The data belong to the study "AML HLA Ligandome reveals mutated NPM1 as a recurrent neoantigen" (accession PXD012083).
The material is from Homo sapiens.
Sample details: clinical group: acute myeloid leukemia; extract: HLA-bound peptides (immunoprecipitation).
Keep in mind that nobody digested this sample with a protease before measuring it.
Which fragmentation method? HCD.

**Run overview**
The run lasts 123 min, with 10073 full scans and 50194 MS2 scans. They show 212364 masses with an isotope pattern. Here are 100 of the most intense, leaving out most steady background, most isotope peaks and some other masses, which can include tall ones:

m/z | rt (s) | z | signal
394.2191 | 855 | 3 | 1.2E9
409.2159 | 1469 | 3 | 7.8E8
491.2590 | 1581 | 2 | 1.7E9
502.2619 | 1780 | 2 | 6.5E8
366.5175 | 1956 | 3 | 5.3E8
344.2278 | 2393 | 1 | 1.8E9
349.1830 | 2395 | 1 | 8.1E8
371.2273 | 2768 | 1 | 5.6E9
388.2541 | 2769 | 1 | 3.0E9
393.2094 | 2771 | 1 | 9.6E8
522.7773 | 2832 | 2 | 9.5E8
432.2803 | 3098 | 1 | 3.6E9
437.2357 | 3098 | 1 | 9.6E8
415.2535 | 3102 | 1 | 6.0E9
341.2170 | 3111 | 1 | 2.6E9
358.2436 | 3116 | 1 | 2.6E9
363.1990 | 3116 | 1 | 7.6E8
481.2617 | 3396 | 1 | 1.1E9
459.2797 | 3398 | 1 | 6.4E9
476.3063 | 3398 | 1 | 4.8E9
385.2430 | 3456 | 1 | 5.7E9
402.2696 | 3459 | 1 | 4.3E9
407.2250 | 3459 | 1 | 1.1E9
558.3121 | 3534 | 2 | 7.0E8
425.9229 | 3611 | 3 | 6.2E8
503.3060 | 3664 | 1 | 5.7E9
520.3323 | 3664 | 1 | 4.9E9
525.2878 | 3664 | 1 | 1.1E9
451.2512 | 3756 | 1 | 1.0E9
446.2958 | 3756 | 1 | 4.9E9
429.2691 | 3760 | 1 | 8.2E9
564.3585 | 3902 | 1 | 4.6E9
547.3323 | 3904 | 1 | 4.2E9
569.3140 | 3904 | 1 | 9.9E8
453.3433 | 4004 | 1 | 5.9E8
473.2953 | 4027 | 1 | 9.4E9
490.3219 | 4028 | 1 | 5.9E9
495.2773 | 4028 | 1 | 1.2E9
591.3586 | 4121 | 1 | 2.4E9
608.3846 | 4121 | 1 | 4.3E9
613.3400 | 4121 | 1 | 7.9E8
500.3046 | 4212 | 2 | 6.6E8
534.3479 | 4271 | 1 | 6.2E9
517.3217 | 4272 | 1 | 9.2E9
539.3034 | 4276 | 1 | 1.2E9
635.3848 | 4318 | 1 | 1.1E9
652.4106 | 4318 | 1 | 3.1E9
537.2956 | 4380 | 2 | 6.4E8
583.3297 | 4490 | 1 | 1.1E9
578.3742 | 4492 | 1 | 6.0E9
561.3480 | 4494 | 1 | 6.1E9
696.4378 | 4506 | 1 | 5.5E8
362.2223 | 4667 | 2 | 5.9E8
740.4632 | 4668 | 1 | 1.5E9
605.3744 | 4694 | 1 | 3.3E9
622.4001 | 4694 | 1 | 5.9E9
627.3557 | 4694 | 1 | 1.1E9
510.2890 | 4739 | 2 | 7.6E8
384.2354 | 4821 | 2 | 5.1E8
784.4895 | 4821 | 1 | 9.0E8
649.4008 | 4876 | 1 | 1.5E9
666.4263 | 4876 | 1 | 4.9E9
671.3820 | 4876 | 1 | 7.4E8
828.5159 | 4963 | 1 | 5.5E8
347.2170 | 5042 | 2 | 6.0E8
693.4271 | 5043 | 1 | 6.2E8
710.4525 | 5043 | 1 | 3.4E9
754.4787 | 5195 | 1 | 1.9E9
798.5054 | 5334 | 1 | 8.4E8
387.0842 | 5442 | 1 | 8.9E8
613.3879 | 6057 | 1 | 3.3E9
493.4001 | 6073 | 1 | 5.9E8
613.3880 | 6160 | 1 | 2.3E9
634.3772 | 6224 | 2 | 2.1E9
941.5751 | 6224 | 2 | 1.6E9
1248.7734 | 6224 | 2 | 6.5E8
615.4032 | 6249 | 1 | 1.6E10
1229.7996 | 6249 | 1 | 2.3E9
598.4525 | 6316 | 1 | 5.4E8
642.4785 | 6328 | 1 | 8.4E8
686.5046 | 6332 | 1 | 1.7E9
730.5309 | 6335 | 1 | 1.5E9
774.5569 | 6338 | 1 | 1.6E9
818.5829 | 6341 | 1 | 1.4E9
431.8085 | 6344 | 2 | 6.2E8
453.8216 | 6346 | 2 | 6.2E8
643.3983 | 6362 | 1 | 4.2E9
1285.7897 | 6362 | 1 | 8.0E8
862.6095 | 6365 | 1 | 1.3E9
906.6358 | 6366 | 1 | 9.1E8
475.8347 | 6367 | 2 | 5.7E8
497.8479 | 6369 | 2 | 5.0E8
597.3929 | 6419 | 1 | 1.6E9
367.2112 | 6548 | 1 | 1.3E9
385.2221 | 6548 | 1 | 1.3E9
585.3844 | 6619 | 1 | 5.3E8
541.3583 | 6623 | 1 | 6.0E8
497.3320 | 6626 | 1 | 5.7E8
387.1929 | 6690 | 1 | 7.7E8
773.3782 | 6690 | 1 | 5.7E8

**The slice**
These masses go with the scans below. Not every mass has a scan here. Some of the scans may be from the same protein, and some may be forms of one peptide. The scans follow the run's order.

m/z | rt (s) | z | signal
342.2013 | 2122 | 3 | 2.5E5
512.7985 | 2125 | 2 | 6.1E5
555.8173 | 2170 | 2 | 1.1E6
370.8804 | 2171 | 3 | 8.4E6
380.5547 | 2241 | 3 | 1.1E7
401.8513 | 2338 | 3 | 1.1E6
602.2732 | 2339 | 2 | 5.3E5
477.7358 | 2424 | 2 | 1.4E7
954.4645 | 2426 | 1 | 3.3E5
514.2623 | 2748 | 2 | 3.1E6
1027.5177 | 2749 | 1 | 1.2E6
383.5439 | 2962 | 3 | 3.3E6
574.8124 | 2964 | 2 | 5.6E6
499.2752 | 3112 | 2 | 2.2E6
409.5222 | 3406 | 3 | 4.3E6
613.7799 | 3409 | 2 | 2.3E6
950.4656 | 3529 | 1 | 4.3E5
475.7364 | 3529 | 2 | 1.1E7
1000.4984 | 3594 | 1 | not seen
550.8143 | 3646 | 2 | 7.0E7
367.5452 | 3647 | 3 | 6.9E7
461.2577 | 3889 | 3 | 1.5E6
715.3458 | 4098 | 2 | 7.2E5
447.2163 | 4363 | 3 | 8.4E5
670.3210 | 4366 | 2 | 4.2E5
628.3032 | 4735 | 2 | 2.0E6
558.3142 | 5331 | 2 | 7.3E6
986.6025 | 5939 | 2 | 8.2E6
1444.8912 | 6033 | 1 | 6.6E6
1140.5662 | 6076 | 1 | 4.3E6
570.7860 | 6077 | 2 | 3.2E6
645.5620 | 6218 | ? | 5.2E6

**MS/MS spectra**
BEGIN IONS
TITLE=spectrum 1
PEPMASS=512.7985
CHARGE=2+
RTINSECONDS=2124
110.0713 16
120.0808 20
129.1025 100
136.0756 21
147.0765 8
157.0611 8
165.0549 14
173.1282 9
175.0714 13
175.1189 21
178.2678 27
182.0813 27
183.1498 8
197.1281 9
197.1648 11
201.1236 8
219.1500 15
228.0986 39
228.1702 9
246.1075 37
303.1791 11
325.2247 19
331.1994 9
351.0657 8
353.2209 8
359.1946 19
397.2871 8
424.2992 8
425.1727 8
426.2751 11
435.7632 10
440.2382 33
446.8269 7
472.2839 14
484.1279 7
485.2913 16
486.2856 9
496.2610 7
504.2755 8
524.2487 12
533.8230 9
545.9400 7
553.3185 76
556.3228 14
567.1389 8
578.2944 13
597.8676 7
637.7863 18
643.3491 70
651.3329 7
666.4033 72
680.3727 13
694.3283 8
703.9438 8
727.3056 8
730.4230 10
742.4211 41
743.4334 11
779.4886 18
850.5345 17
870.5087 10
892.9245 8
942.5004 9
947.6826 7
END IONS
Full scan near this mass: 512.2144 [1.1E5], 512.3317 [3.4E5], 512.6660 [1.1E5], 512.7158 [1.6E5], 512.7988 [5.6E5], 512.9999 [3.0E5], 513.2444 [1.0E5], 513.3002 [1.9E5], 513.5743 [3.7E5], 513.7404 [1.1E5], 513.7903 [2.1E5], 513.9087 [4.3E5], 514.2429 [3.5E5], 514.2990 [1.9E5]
Fragment assignments: y1 = 175.12, y2 = 303.18, y3 = 440.24, y4 = 553.32, y5 = 666.40, y6 = 779.49, y7 = 850.53, b2 = 175.07, b3 = 246.11, b4 = 359.19, b5 = 472.28, b2-H2O = 157.06, b3-H2O = 228.10, a2 = 147.08, a4 = 331.20, p-NH3²⁺ = 504.28, imm. H = 110.07
ID: SSALILHQR
Conf.: almost certain, 99%
Protein: Zinc finger protein 396 (ZNF396, Q96N95)

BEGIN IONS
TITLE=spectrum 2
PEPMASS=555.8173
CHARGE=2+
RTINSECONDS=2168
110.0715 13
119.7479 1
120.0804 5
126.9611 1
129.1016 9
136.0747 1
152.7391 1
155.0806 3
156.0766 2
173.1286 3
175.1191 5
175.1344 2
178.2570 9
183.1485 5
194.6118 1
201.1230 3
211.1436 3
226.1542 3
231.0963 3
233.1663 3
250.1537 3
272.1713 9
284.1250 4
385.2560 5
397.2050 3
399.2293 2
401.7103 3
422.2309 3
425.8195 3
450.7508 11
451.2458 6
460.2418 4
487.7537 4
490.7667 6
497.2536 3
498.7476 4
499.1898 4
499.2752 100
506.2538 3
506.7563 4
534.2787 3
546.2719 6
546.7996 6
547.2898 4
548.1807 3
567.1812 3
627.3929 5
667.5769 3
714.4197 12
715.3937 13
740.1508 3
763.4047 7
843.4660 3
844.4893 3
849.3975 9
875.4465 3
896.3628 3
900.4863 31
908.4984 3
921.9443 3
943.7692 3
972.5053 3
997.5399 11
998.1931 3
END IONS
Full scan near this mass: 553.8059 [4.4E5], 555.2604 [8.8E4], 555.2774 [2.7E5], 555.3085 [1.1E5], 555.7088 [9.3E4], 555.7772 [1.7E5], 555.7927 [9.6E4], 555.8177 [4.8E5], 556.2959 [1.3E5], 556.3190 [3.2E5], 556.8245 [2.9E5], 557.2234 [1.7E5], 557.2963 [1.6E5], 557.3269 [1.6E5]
Fragment assignments: y1 = 175.12, y2 = 272.17, y3 = 385.26, y5 = 627.39, y6 = 714.42, y7 = 843.47, y7²⁺ = 422.23, y8 = 900.49, y8²⁺ = 450.75, y9 = 997.54, y9²⁺ = 499.28, b2 = 211.14, b4 = 397.21, y9-NH3²⁺ = 490.77, b3-H2O = 250.15, b9-NH3²⁺ = 460.24, a2 = 183.15, PG internal = 155.08, PGE internal = 284.13
ID: LPGESNKIPR
Conf.: almost certain, 99%
Protein: Serglycin (SRGN, P10124)

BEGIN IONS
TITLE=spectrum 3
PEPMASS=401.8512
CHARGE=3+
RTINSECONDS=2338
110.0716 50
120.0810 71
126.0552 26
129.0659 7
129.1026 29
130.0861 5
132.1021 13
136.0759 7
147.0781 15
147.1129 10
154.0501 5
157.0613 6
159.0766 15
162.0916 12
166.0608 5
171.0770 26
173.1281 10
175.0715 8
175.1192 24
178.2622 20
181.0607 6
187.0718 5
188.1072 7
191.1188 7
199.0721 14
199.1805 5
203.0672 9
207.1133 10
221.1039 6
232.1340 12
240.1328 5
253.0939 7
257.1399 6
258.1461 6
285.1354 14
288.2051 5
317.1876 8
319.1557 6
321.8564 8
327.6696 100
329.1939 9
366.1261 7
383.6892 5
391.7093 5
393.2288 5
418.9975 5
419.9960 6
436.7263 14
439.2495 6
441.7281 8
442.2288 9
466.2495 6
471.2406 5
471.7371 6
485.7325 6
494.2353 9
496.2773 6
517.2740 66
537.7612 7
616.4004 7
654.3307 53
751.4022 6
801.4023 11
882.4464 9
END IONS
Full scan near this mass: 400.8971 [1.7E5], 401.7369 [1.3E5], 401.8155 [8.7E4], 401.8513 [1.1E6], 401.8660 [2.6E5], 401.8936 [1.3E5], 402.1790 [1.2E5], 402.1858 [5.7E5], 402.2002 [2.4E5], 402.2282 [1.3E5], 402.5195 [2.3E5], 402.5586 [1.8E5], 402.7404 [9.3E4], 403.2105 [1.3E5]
Fragment assignments: y1 = 175.12, y2 = 288.21, y4 = 517.27, y5 = 654.33, y5²⁺ = 327.67, y6 = 801.40, y7²⁺ = 436.73, y8²⁺ = 494.24, y9²⁺ = 537.76, y5-NH3²⁺ = 319.16, b2-H2O = 199.07, DA-CO internal = 159.08, SD-CO internal = 175.07, DA internal = 187.07, SD internal = 203.07, HD internal = 253.09, FH-CO internal = 257.14, FH internal = 285.14, imm. H = 110.07, imm. F = 120.08
ID: ESDAFHDNLR
Conf.: almost certain, 99%
Protein: Serglycin (SRGN, P10124)

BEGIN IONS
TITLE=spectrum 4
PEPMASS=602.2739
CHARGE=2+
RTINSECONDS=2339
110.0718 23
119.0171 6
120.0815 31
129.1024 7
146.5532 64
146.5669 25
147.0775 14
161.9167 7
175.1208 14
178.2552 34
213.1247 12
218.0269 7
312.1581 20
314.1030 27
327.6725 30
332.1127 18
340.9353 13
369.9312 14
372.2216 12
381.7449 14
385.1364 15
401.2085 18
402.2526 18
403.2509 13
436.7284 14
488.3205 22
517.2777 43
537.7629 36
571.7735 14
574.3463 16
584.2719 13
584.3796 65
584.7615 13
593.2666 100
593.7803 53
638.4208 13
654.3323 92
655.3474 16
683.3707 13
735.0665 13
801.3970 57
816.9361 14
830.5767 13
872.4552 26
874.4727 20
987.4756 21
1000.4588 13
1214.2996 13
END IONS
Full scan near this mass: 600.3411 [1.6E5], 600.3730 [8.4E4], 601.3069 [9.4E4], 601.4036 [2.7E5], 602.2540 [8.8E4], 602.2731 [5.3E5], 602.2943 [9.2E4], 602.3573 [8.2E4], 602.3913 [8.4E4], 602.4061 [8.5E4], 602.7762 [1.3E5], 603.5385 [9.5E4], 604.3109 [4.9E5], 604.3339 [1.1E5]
The same neutral mass as scan 3, in a different charge state and at about the same time. Shared peaks include scan 3's y1, y4, y5, y5²⁺, y7²⁺ and y9²⁺.
Fragment assignments: y1 = 175.12, y3 = 402.25, y4 = 517.28, y5 = 654.33, y5²⁺ = 327.67, y6²⁺ = 401.21, y7 = 872.46, y7²⁺ = 436.73, y8 = 987.48, y9²⁺ = 537.76, b3 = 332.11, b3-H2O = 314.10, b4-H2O = 385.14, imm. H = 110.07, imm. F = 120.08
ID: ESDAFHDNLR
Conf.: almost certain, 99%
Protein: Serglycin (SRGN, P10124)

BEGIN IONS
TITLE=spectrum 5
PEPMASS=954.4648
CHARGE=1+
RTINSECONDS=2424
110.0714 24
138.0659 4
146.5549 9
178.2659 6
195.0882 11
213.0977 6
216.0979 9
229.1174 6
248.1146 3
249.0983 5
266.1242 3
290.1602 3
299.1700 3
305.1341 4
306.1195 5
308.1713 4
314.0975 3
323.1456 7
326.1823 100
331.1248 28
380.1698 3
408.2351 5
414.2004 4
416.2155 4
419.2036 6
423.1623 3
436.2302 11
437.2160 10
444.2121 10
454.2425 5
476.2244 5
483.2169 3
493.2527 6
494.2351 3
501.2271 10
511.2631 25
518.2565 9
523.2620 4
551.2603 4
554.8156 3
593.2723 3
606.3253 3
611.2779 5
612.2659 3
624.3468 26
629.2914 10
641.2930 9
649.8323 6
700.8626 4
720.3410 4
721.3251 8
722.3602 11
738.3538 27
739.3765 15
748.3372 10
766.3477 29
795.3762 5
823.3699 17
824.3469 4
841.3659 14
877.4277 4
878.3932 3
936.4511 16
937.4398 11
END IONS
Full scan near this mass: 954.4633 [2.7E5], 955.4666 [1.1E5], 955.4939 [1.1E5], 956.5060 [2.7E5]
Fragment assignments: y3 = 326.18, y4 = 454.24, y5 = 511.26, y6 = 624.35, y7 = 739.38, b2 = 216.10, b3 = 331.12, b4 = 444.21, b5 = 501.23, b6 = 629.29, b7 = 766.35, b8 = 823.37, y3-H2O = 308.17, y4-H2O = 436.23, y4-NH3 = 437.22, y5-NH3 = 494.24, b5-H2O = 483.22, b6-H2O = 611.28, b6-NH3 = 612.27, b7-H2O = 748.34, a4 = 416.22, a7 = 738.35, a8 = 795.38, p-H2O = 936.45, p-NH3 = 937.44, HG internal = 195.09, DL internal = 229.12, QH internal = 266.12, LGQ internal = 299.17, GQH internal = 323.15, GQHG internal = 380.17, QDLG internal = 414.20, imm. H = 110.07
ID: SQDLGQHGL
Conf.: almost certain, 99%
Protein: Serglycin (SRGN, P10124)

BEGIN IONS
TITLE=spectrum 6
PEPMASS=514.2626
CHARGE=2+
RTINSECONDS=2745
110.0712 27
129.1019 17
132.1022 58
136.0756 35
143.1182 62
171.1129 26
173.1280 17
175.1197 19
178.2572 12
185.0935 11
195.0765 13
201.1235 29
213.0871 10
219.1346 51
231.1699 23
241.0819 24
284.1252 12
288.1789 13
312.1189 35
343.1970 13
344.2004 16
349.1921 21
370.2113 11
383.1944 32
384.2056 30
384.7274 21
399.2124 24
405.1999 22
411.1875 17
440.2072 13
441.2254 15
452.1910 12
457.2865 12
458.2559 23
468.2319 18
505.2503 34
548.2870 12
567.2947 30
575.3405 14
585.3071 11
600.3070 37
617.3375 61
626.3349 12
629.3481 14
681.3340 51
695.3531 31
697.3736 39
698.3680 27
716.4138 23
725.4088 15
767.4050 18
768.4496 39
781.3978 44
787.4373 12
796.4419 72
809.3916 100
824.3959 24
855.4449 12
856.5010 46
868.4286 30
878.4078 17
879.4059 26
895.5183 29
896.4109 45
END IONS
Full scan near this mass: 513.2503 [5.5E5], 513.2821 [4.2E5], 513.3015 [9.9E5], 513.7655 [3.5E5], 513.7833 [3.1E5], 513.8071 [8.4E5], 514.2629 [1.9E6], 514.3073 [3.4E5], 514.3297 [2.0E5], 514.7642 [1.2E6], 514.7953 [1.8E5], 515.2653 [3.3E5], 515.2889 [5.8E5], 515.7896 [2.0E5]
Fragment assignments: y1 = 132.10, y2 = 219.13, y5 = 617.34, y6 = 716.41, y7 = 787.44, b2 = 241.08, b3 = 312.12, b4 = 411.19, b5 = 567.29, b6 = 681.33, b7 = 809.39, b7²⁺ = 405.20, y2-H2O = 201.12, y5-NH3 = 600.31, b8-H2O = 878.41, b8-NH3 = 879.41, b8-NH3²⁺ = 440.21, a2 = 213.09, a3 = 284.13, a4 = 383.19, a7 = 781.40, AV-CO internal = 143.12, AV internal = 171.11, RNQ internal = 399.21
ID: (-17.03)-QEAVRNQSL
Conf.: almost certain, 99%
Protein: Protein mono-ADP-ribosyltransferase PARP4 (PARP4, Q9UKK3)

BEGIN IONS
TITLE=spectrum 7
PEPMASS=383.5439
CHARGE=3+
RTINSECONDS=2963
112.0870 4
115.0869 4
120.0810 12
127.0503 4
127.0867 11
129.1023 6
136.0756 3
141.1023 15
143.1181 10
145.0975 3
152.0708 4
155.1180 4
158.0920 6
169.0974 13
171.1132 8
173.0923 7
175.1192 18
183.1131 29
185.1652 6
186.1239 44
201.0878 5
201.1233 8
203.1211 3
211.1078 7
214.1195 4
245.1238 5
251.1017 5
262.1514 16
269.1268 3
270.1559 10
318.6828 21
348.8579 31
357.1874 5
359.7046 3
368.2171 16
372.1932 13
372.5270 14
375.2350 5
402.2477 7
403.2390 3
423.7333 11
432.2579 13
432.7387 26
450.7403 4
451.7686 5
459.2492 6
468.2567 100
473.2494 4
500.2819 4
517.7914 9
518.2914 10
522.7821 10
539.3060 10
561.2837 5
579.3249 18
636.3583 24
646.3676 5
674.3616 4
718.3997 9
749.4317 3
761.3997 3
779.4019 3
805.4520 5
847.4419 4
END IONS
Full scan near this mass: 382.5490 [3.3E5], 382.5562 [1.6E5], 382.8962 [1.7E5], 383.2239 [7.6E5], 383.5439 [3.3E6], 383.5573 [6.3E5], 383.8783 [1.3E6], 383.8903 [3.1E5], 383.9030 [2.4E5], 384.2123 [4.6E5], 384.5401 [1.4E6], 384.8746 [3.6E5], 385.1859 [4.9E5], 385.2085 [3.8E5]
Fragment assignments: y1 = 175.12, y2 = 262.15, y3 = 375.24, y4 = 432.26, y5 = 579.32, y6²⁺ = 368.22, y7²⁺ = 432.74, y8²⁺ = 468.26, y9²⁺ = 517.79, b2 = 214.12, y1-NH3 = 158.09, y2-NH3 = 245.12, y6-NH3 = 718.40, y6-NH3²⁺ = 359.70, y7-NH3 = 847.44, y7-H2O²⁺ = 423.73, y8-H2O²⁺ = 459.25, a2 = 186.12, VA-CO internal = 143.12, VA internal = 171.11, AE-CO internal = 173.09, IS-H2O internal = 183.11, AE internal = 201.09, IS internal = 201.12, AER internal = 357.19, imm. R-NH3 = 112.09, imm. F = 120.08, y9²⁺ 13C = 518.29
ID: NVAERFGISR
Conf.: almost certain, 99%
Protein: 3-ketoacyl-CoA thiolase, peroxisomal (ACAA1, P09110)

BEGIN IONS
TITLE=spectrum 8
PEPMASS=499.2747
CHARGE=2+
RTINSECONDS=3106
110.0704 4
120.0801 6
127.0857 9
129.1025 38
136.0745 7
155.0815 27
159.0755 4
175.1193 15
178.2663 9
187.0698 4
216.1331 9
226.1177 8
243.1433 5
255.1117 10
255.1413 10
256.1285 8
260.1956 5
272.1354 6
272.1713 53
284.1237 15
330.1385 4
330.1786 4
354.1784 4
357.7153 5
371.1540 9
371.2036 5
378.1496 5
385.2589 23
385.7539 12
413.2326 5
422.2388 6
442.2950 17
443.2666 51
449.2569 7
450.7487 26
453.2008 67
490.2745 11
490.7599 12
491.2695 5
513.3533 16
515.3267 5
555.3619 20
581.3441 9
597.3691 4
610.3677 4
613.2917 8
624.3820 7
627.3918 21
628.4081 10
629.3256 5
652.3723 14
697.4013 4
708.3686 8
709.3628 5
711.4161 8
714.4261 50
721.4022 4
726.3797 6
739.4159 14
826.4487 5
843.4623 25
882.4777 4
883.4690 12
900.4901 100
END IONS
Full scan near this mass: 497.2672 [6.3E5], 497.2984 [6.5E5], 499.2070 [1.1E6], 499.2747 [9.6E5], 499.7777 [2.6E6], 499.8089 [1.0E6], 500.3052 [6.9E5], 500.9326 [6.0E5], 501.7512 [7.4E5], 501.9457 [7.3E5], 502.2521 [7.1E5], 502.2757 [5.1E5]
Against scan 2, this peptide measures about 113.09 Da lighter. Shared peaks include that scan's y2, y3, y5, y6, y7, y7²⁺, y8 and y8²⁺. Shifted by that mass: scan 2's b4 to 284.12 (b3 here).
Fragment assignments: y1 = 175.12, y2 = 272.17, y3 = 385.26, y4 = 513.35, y5 = 627.39, y6 = 714.43, y6²⁺ = 357.72, y7 = 843.46, y7²⁺ = 422.24, y8 = 900.49, y8²⁺ = 450.75, b2 = 155.08, b3 = 284.12, b4 = 371.15, b6 = 613.29, b7 = 726.38, y2-NH3 = 255.14, y5-NH3 = 610.37, y6-NH3 = 697.40, y7-NH3 = 826.45, y7-H2O²⁺ = 413.23, y8-H2O = 882.48, y8-NH3 = 883.47, b7-H2O = 708.37, a2 = 127.09, a3 = 256.13, p-H2O²⁺ = 490.27, p-NH3²⁺ = 490.76, GE-CO internal = 159.08, GE internal = 187.07, NK internal = 243.14, SNK internal = 330.18
ID: PGESNKIPR
Conf.: almost certain, 99%
Protein: Serglycin (SRGN, P10124)

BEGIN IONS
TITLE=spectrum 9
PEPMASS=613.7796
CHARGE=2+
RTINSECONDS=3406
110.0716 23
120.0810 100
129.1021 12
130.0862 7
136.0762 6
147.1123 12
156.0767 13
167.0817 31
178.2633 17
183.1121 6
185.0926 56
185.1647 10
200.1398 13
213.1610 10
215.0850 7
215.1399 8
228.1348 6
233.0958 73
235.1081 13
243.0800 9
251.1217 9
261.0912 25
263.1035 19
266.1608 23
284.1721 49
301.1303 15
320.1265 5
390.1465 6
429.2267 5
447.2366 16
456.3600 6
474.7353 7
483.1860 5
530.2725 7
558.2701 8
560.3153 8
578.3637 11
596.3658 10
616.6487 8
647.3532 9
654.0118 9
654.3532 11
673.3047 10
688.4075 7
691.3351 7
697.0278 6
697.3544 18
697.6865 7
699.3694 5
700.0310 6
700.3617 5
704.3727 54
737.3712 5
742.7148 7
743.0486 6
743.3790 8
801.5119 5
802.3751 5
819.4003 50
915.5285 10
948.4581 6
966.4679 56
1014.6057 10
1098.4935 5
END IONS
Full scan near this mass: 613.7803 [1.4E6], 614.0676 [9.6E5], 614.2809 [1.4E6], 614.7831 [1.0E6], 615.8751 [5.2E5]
Fragment assignments: y1 = 147.11, y2 = 284.17, y3 = 447.24, y4 = 560.32, y5 = 647.35, y6 = 704.37, y7 = 819.40, y8 = 966.47, b2 = 261.09, y1-H2O = 129.10, y1-NH3 = 130.09, y2-H2O = 266.16, y3-H2O = 429.23, y7-NH3 = 802.38, y8-H2O = 948.46, y8-H2O²⁺ = 474.74, b2-H2O = 243.08, b3-H2O = 390.15, a2 = 233.10, FD-CO internal = 235.11, FD internal = 263.10, YH internal = 301.13, FDG internal = 320.13, imm. H = 110.07, imm. F = 120.08, imm. Y = 136.08
ID: EMFDGSLYHK
Conf.: almost certain, 99%
Protein: Delta(24)-sterol reductase (DHCR24, Q15392)

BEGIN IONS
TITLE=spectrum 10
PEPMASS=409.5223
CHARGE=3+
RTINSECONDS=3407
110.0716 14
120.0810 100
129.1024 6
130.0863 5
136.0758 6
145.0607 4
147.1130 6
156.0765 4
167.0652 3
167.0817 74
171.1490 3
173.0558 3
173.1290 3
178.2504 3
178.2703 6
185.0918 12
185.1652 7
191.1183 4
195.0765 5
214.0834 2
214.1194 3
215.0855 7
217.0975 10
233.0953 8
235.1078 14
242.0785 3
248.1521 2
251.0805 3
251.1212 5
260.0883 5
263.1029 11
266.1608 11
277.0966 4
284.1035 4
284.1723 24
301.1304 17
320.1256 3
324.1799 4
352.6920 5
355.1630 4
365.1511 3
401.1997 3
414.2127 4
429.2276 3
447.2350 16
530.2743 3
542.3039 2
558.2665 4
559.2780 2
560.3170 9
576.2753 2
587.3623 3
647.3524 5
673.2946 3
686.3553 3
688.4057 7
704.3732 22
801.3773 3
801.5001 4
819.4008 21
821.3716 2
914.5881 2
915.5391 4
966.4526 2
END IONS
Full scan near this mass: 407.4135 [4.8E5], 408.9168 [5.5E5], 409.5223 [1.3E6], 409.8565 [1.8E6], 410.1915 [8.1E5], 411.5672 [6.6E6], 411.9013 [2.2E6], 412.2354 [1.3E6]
The same neutral mass as scan 9, at another charge and at about the same time. The peaks in common include scan 9's y1, y2, y3, y4, y5, y6 and y7.
Fragment assignments: y1 = 147.11, y2 = 284.17, y3 = 447.24, y4 = 560.32, y5 = 647.35, y5²⁺ = 324.18, y6 = 704.37, y6²⁺ = 352.69, y7 = 819.40, y1-H2O = 129.10, y1-NH3 = 130.09, y2-H2O = 266.16, y3-H2O = 429.23, y7-H2O²⁺ = 401.20, a2 = 233.10, GS internal = 145.06, DG internal = 173.06, FD-CO internal = 235.11, DGS-H2O internal = 242.08, DGS internal = 260.09, FD internal = 263.10, YH internal = 301.13, FDG internal = 320.13, LYH internal = 414.21, imm. H = 110.07, imm. F = 120.08, imm. Y = 136.08
ID: EMFDGSLYHK
Conf.: almost certain, 99%
Protein: Delta(24)-sterol reductase (DHCR24, Q15392)

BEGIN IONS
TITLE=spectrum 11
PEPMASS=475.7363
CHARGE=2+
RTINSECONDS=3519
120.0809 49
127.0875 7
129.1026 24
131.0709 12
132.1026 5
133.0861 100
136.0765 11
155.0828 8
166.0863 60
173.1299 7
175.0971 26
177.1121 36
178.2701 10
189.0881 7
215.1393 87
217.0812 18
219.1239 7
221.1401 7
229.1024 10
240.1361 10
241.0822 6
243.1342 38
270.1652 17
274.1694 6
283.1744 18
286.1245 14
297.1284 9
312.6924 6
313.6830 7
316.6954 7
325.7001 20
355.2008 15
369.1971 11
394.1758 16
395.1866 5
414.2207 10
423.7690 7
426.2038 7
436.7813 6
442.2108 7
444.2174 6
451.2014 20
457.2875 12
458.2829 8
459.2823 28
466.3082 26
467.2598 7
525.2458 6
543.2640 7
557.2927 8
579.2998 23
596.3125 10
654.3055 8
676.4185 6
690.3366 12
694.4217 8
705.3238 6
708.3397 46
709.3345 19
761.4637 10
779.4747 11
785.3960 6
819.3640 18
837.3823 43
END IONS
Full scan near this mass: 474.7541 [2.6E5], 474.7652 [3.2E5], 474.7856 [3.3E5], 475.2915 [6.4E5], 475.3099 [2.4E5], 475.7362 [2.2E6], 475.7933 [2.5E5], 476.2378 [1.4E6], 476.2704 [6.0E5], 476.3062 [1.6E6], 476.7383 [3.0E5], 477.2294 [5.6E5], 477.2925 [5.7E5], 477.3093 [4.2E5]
Fragment assignments: y1 = 166.09, y2 = 297.13, y3 = 394.18, y4 = 451.20, y5 = 579.30, y6 = 708.34, y7 = 837.38, b2 = 243.13, b5 = 557.29, y7-H2O = 819.36, a2 = 215.14, GP-CO internal = 127.09, GP internal = 155.08, PM internal = 229.10, KGP internal = 283.17, GPM internal = 286.12, KGPM internal = 414.22, imm. F = 120.08
ID: LEEKGPMF
Conf.: almost certain, 99%
Protein: Serglycin (SRGN, P10124)

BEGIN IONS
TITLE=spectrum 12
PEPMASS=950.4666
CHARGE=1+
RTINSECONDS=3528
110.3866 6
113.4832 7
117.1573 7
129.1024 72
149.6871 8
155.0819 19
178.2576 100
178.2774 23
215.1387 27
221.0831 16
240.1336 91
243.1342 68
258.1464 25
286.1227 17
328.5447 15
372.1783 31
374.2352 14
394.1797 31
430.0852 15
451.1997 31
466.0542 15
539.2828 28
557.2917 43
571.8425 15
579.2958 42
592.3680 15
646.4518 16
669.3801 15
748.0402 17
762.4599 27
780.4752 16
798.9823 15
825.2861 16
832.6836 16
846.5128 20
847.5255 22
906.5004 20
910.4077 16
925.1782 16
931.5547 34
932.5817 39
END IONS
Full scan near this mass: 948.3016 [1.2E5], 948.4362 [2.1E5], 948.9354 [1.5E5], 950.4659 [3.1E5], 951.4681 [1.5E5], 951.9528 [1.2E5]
The same neutral mass as scan 11, in a different charge state and at about the same time. Shared peaks include that scan's b2, b5, y3, y4 and y5.
Fragment assignments: y3 = 394.18, y4 = 451.20, y5 = 579.30, b2 = 243.13, b3 = 372.18, b5 = 557.29, b5-H2O = 539.28, a2 = 215.14, GPM internal = 286.12
ID: LEEKGPMF
Conf.: almost certain, 99%
Protein: Serglycin (SRGN, P10124)

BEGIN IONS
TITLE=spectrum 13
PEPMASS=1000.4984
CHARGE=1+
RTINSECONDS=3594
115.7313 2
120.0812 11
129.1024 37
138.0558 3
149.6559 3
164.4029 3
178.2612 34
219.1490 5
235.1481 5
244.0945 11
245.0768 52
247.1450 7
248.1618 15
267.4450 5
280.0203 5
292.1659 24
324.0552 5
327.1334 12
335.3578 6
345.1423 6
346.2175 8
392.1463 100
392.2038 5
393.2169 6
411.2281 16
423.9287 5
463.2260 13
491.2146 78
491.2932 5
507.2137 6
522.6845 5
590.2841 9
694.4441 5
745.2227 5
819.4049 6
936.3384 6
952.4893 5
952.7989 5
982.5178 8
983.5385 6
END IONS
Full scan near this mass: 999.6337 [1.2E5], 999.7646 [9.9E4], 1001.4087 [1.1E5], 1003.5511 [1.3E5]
Fragment assignments: y2 = 248.16, y3 = 411.23, b2 = 245.08, b3 = 392.15, b4 = 491.21, b5 = 590.28, y3-H2O = 393.22, FV-CO internal = 219.15, FV internal = 247.15, YK internal = 292.17, imm. F = 120.08
ID: DEFVVYKT
Conf.: almost certain, 98%
Protein: Protein mono-ADP-ribosyltransferase PARP4 (PARP4, Q9UKK3)

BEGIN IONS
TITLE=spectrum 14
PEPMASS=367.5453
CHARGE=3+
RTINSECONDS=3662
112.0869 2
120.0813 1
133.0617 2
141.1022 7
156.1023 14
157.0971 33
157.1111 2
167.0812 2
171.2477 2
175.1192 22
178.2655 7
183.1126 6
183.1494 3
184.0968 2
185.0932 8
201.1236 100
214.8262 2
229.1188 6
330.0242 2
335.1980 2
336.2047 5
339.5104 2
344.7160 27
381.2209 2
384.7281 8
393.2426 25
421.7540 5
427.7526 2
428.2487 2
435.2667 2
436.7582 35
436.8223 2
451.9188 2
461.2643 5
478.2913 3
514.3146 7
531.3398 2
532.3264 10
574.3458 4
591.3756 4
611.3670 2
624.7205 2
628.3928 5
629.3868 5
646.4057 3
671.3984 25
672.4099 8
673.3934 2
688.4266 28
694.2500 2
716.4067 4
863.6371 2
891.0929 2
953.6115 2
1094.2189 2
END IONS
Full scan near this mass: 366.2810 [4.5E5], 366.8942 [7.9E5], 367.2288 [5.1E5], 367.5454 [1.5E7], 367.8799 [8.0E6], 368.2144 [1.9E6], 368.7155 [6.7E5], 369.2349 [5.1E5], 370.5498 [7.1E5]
Fragment assignments: y1 = 175.12, y3 = 478.29, y4 = 591.38, y5 = 688.43, y5²⁺ = 344.72, y6²⁺ = 393.24, y7²⁺ = 436.76, b2 = 229.12, y3-NH3 = 461.26, y4-NH3 = 574.35, y5-NH3 = 671.40, y5-NH3²⁺ = 336.20, y6-NH3²⁺ = 384.73, y7-H2O²⁺ = 427.75, y7-NH3²⁺ = 428.25, a2 = 201.12, SP-CO internal = 157.10, SP-H2O internal = 167.08, SP internal = 185.09, PIFR internal = 514.31, PPIFR internal = 611.37, imm. R-NH3 = 112.09, imm. F = 120.08
ID: DISPPIFRR
Conf.: almost certain, 99%
Protein: Src-like-adapter (SLA, Q13239)

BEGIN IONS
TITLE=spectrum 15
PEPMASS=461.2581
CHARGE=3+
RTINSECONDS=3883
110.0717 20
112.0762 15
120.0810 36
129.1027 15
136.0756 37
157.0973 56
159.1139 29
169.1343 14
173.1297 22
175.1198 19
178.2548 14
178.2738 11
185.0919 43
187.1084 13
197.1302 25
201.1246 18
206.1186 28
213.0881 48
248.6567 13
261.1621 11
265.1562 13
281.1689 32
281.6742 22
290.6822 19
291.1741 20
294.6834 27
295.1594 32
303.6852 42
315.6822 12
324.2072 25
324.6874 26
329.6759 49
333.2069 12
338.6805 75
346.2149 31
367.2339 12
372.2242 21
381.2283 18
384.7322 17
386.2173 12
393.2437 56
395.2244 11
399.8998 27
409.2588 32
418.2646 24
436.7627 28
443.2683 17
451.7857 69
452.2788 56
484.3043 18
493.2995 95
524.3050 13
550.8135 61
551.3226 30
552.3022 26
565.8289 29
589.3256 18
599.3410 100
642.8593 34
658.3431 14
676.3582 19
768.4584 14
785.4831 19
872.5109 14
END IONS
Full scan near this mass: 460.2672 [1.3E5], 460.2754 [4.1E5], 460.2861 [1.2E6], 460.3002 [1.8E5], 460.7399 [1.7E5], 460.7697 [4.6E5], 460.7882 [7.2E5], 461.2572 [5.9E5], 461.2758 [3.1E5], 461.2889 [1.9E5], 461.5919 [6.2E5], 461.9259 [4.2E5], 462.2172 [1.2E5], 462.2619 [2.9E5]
Compared with scan 14, the neutral mass is about 281.14 Da heavier. Shared peaks include that scan's y1, y6²⁺ and y7²⁺. Shifted by that mass: that scan's y4 to 872.51 (y7 here).
Fragment assignments: y1 = 175.12, y6 = 785.48, y6²⁺ = 393.24, y7 = 872.51, y7²⁺ = 436.76, y8²⁺ = 493.30, y9²⁺ = 550.81, y10²⁺ = 599.34, y10³⁺ = 399.90, y11²⁺ = 642.86, b2 = 185.09, y6-NH3 = 768.46, y6-NH3²⁺ = 384.73, y8-H2O²⁺ = 484.30, a2 = 157.10, imm. F = 120.08
ID: PSPDISPPIFRR
Conf.: almost certain, 99%
Protein: Src-like-adapter (SLA, Q13239)

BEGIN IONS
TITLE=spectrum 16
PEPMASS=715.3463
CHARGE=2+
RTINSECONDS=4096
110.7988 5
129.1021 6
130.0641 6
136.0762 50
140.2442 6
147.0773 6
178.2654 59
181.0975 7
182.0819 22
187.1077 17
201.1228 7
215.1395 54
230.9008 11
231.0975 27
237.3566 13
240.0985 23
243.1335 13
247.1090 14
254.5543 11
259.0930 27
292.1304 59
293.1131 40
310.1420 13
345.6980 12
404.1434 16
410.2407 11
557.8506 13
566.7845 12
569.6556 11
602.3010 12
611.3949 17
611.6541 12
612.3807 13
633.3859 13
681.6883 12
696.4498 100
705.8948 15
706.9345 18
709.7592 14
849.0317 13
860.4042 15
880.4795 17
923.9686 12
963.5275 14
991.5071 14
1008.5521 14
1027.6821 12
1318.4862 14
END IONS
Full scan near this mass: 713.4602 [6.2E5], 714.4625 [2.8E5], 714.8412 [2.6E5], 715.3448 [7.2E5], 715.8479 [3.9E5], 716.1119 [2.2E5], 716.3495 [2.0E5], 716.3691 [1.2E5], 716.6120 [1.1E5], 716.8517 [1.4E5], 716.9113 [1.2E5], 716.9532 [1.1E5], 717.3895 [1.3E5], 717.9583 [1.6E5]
Fragment assignments: y1 = 182.08, y2 = 310.14, y7 = 880.48, y8 = 1008.55, b2 = 259.09, b8 = 991.51, y2-H2O = 292.13, y2-NH3 = 293.11, b3-H2O = 404.14, b7-H2O = 860.40, a2 = 231.10, imm. Y = 136.08
ID: EEYQKSLLEQY
Conf.: almost certain, 99%
Protein: Beta-glucuronidase (GUSB, P08236)

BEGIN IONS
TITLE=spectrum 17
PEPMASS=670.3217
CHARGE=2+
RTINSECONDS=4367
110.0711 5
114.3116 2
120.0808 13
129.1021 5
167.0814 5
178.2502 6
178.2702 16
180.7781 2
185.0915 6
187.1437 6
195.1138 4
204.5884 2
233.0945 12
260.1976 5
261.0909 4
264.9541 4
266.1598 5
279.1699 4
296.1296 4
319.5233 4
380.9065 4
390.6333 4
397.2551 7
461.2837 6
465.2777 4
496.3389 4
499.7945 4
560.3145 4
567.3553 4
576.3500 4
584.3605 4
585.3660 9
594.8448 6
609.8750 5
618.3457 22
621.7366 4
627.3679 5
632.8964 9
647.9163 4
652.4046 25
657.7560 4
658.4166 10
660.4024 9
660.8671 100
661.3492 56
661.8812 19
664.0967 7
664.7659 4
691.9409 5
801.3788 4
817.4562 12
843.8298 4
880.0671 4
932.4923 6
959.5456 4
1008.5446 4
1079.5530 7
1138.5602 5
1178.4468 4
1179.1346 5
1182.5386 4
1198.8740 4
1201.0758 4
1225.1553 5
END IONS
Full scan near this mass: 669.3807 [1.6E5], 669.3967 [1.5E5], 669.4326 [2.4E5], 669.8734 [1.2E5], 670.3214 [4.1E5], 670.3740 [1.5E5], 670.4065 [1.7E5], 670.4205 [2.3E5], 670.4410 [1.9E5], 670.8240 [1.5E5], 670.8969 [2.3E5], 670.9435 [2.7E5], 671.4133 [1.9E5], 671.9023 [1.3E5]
Against scan 10, the neutral mass is about 113.08 Da heavier. Shifted by that mass: scan 10's y1 to 260.20 (y2 here), y2 to 397.26 (y3 here), y3 to 560.31 (y4 here), y6 to 817.46 (y7 here), y7 to 932.49 (y8 here).
Fragment assignments: y2 = 260.20, y3 = 397.26, y4 = 560.31, y7 = 817.46, y8 = 932.49, y9 = 1079.55, b2 = 261.09, a2 = 233.09, imm. H = 110.07, imm. F = 120.08
ID: EMFDGSLYHKL
Conf.: highly likely, 90%
Protein: Delta(24)-sterol reductase (DHCR24, Q15392)

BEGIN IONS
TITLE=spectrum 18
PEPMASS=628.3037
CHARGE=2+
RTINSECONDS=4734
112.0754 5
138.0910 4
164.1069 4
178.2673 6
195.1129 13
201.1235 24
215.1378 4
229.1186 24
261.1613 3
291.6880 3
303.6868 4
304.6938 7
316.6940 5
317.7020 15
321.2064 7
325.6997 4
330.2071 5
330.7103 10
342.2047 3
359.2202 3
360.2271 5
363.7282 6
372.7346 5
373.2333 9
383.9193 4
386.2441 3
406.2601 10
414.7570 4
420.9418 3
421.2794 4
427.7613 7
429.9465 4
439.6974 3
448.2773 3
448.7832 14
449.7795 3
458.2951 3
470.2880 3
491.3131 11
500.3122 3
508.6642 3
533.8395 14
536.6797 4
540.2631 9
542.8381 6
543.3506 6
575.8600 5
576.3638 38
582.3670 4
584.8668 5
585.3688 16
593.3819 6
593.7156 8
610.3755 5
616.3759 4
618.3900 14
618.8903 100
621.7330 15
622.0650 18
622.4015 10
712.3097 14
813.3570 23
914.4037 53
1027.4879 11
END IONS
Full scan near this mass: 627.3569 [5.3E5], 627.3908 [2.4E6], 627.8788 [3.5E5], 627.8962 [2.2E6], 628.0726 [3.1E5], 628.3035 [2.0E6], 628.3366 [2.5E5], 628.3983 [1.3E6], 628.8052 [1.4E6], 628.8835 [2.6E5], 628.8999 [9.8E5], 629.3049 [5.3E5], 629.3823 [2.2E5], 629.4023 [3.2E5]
Fragment assignments: y4 = 540.26, y6 = 712.31, y7 = 813.36, y8 = 914.40, y9 = 1027.49, b2 = 229.12, b3 = 342.20, a2 = 201.12
ID: DLITTGDFMSR
Conf.: almost certain, 99%
Protein: Transcription initiation factor IIB (GTF2B, Q00403)

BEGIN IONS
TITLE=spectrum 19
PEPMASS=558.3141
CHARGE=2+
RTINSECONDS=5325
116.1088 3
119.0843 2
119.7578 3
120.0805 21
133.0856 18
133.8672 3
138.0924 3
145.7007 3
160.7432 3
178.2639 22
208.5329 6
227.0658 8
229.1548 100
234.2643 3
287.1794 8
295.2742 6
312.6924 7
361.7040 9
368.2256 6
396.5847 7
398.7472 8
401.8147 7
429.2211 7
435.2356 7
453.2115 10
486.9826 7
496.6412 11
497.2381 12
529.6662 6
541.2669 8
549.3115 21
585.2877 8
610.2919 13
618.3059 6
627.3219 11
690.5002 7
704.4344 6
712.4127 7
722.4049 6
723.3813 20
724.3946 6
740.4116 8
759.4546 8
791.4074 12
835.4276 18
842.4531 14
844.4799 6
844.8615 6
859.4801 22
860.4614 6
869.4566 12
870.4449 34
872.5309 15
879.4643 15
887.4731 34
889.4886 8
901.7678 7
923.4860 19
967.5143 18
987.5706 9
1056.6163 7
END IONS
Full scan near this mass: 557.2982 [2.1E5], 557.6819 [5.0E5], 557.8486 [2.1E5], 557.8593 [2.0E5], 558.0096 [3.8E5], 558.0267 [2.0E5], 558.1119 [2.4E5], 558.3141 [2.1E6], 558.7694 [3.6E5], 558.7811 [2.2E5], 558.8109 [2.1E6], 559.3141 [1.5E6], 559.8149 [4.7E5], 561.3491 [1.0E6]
Fragment assignments: y2 = 229.15, y6 = 759.45, y7 = 872.53, y8 = 987.57, b5 = 627.32, b6 = 740.41, b7 = 887.47, b2-NH3 = 227.07, b4-H2O = 453.21, b5-NH3 = 610.29, b6-H2O = 722.40, b6-NH3 = 723.38, b6-H2O²⁺ = 361.70, b7-H2O = 869.46, b7-NH3 = 870.44, b7-H2O²⁺ = 435.24, b8-NH3 = 967.51, a6 = 712.41, a7 = 859.48, p-H2O²⁺ = 549.31, imm. F = 120.08
ID: QDLNRIFPL
Conf.: almost certain, 99%
Protein: Serglycin (SRGN, P10124)

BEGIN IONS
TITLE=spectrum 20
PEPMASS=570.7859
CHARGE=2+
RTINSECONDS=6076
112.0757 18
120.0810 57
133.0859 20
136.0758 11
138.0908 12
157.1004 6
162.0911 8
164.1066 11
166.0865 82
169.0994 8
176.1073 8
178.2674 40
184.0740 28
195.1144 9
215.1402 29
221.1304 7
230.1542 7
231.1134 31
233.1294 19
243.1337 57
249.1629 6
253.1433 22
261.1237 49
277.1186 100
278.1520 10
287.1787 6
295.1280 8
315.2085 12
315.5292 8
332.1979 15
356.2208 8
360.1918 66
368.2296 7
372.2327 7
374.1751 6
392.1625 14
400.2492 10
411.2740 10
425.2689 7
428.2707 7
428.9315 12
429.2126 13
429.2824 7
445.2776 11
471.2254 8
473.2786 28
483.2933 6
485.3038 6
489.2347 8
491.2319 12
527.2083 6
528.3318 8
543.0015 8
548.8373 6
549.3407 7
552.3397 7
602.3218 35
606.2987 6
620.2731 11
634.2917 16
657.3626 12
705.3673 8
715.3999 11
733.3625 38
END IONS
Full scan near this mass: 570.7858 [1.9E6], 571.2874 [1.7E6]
Fragment assignments: y1 = 166.09, y2 = 295.13, b2 = 243.13, b3 = 374.18, b4 = 471.23, b5 = 634.29, b6 = 733.36, y2-H2O = 277.12, a2 = 215.14, a5 = 606.30, a6 = 705.37, PYV internal = 360.19, MPY internal = 392.16, PYVI internal = 473.28, MPYV internal = 491.23, PYVIE internal = 602.32, imm. F = 120.08, imm. Y = 136.08
ID: IEMPYVIEF
Conf.: almost certain, 99%
Protein: Protein mono-ADP-ribosyltransferase PARP4 (PARP4, Q9UKK3)

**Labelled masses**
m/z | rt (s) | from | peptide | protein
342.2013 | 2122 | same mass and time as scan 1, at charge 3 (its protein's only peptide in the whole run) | SSALILHQR | ZNF396 (rests on one peptide)
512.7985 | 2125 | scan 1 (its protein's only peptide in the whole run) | SSALILHQR | ZNF396 (rests on one peptide)
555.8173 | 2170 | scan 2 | LPGESNKIPR | SRGN
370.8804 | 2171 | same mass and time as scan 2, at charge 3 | LPGESNKIPR | SRGN
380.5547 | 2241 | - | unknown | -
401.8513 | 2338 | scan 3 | ESDAFHDNLR | SRGN
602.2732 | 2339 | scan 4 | ESDAFHDNLR | SRGN
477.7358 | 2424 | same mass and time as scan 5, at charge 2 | SQDLGQHGL | SRGN
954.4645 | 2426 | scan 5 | SQDLGQHGL | SRGN
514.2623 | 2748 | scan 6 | (-17.03)-QEAVRNQSL | PARP4
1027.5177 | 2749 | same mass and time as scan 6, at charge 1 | (-17.03)-QEAVRNQSL | PARP4
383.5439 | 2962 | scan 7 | NVAERFGISR | ACAA1
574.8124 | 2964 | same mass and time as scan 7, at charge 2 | NVAERFGISR | ACAA1
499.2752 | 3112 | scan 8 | PGESNKIPR | SRGN
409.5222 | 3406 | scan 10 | EMFDGSLYHK | DHCR24
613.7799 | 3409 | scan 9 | EMFDGSLYHK | DHCR24
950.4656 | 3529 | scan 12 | LEEKGPMF | SRGN
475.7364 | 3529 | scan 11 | LEEKGPMF | SRGN
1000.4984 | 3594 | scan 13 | DEFVVYKT | PARP4
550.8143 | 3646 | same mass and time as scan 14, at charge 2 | DISPPIFRR | SLA
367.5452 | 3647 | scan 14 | DISPPIFRR | SLA
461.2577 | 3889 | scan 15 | PSPDISPPIFRR | SLA
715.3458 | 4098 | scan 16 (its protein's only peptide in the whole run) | EEYQKSLLEQY | GUSB (rests on one peptide)
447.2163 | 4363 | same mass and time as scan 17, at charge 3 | EMFDGSLYHKL | DHCR24
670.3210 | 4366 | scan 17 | EMFDGSLYHKL | DHCR24
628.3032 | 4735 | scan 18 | DLITTGDFMSR | GTF2B
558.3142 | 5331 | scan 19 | QDLNRIFPL | SRGN
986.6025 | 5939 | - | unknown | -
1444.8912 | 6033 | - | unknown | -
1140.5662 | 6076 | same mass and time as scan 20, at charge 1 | IEMPYVIEF | PARP4
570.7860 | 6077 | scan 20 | IEMPYVIEF | PARP4
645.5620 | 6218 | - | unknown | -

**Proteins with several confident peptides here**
- Scans 2, 3, 4, 5, 8, 11, 12 and 19: 6 peptides of Serglycin (SRGN, P10124). These scans cover residues 50-57, 60-69, 81-89, 125-134 and 144-152 of its 158 residues.
- Scans 6, 13 and 20: 3 peptides of Protein mono-ADP-ribosyltransferase PARP4 (PARP4, Q9UKK3). These scans cover residues 546-553, 789-797 and 1216-1224 of its 1724 residues.
- Scans 9, 10 and 17: 2 peptides of Delta(24)-sterol reductase (DHCR24, Q15392). These scans cover residues 483-493 of its 516 residues.
- Scans 14 and 15: 2 peptides of Src-like-adapter (SLA, Q13239). These scans cover residues 34-45 of its 276 residues.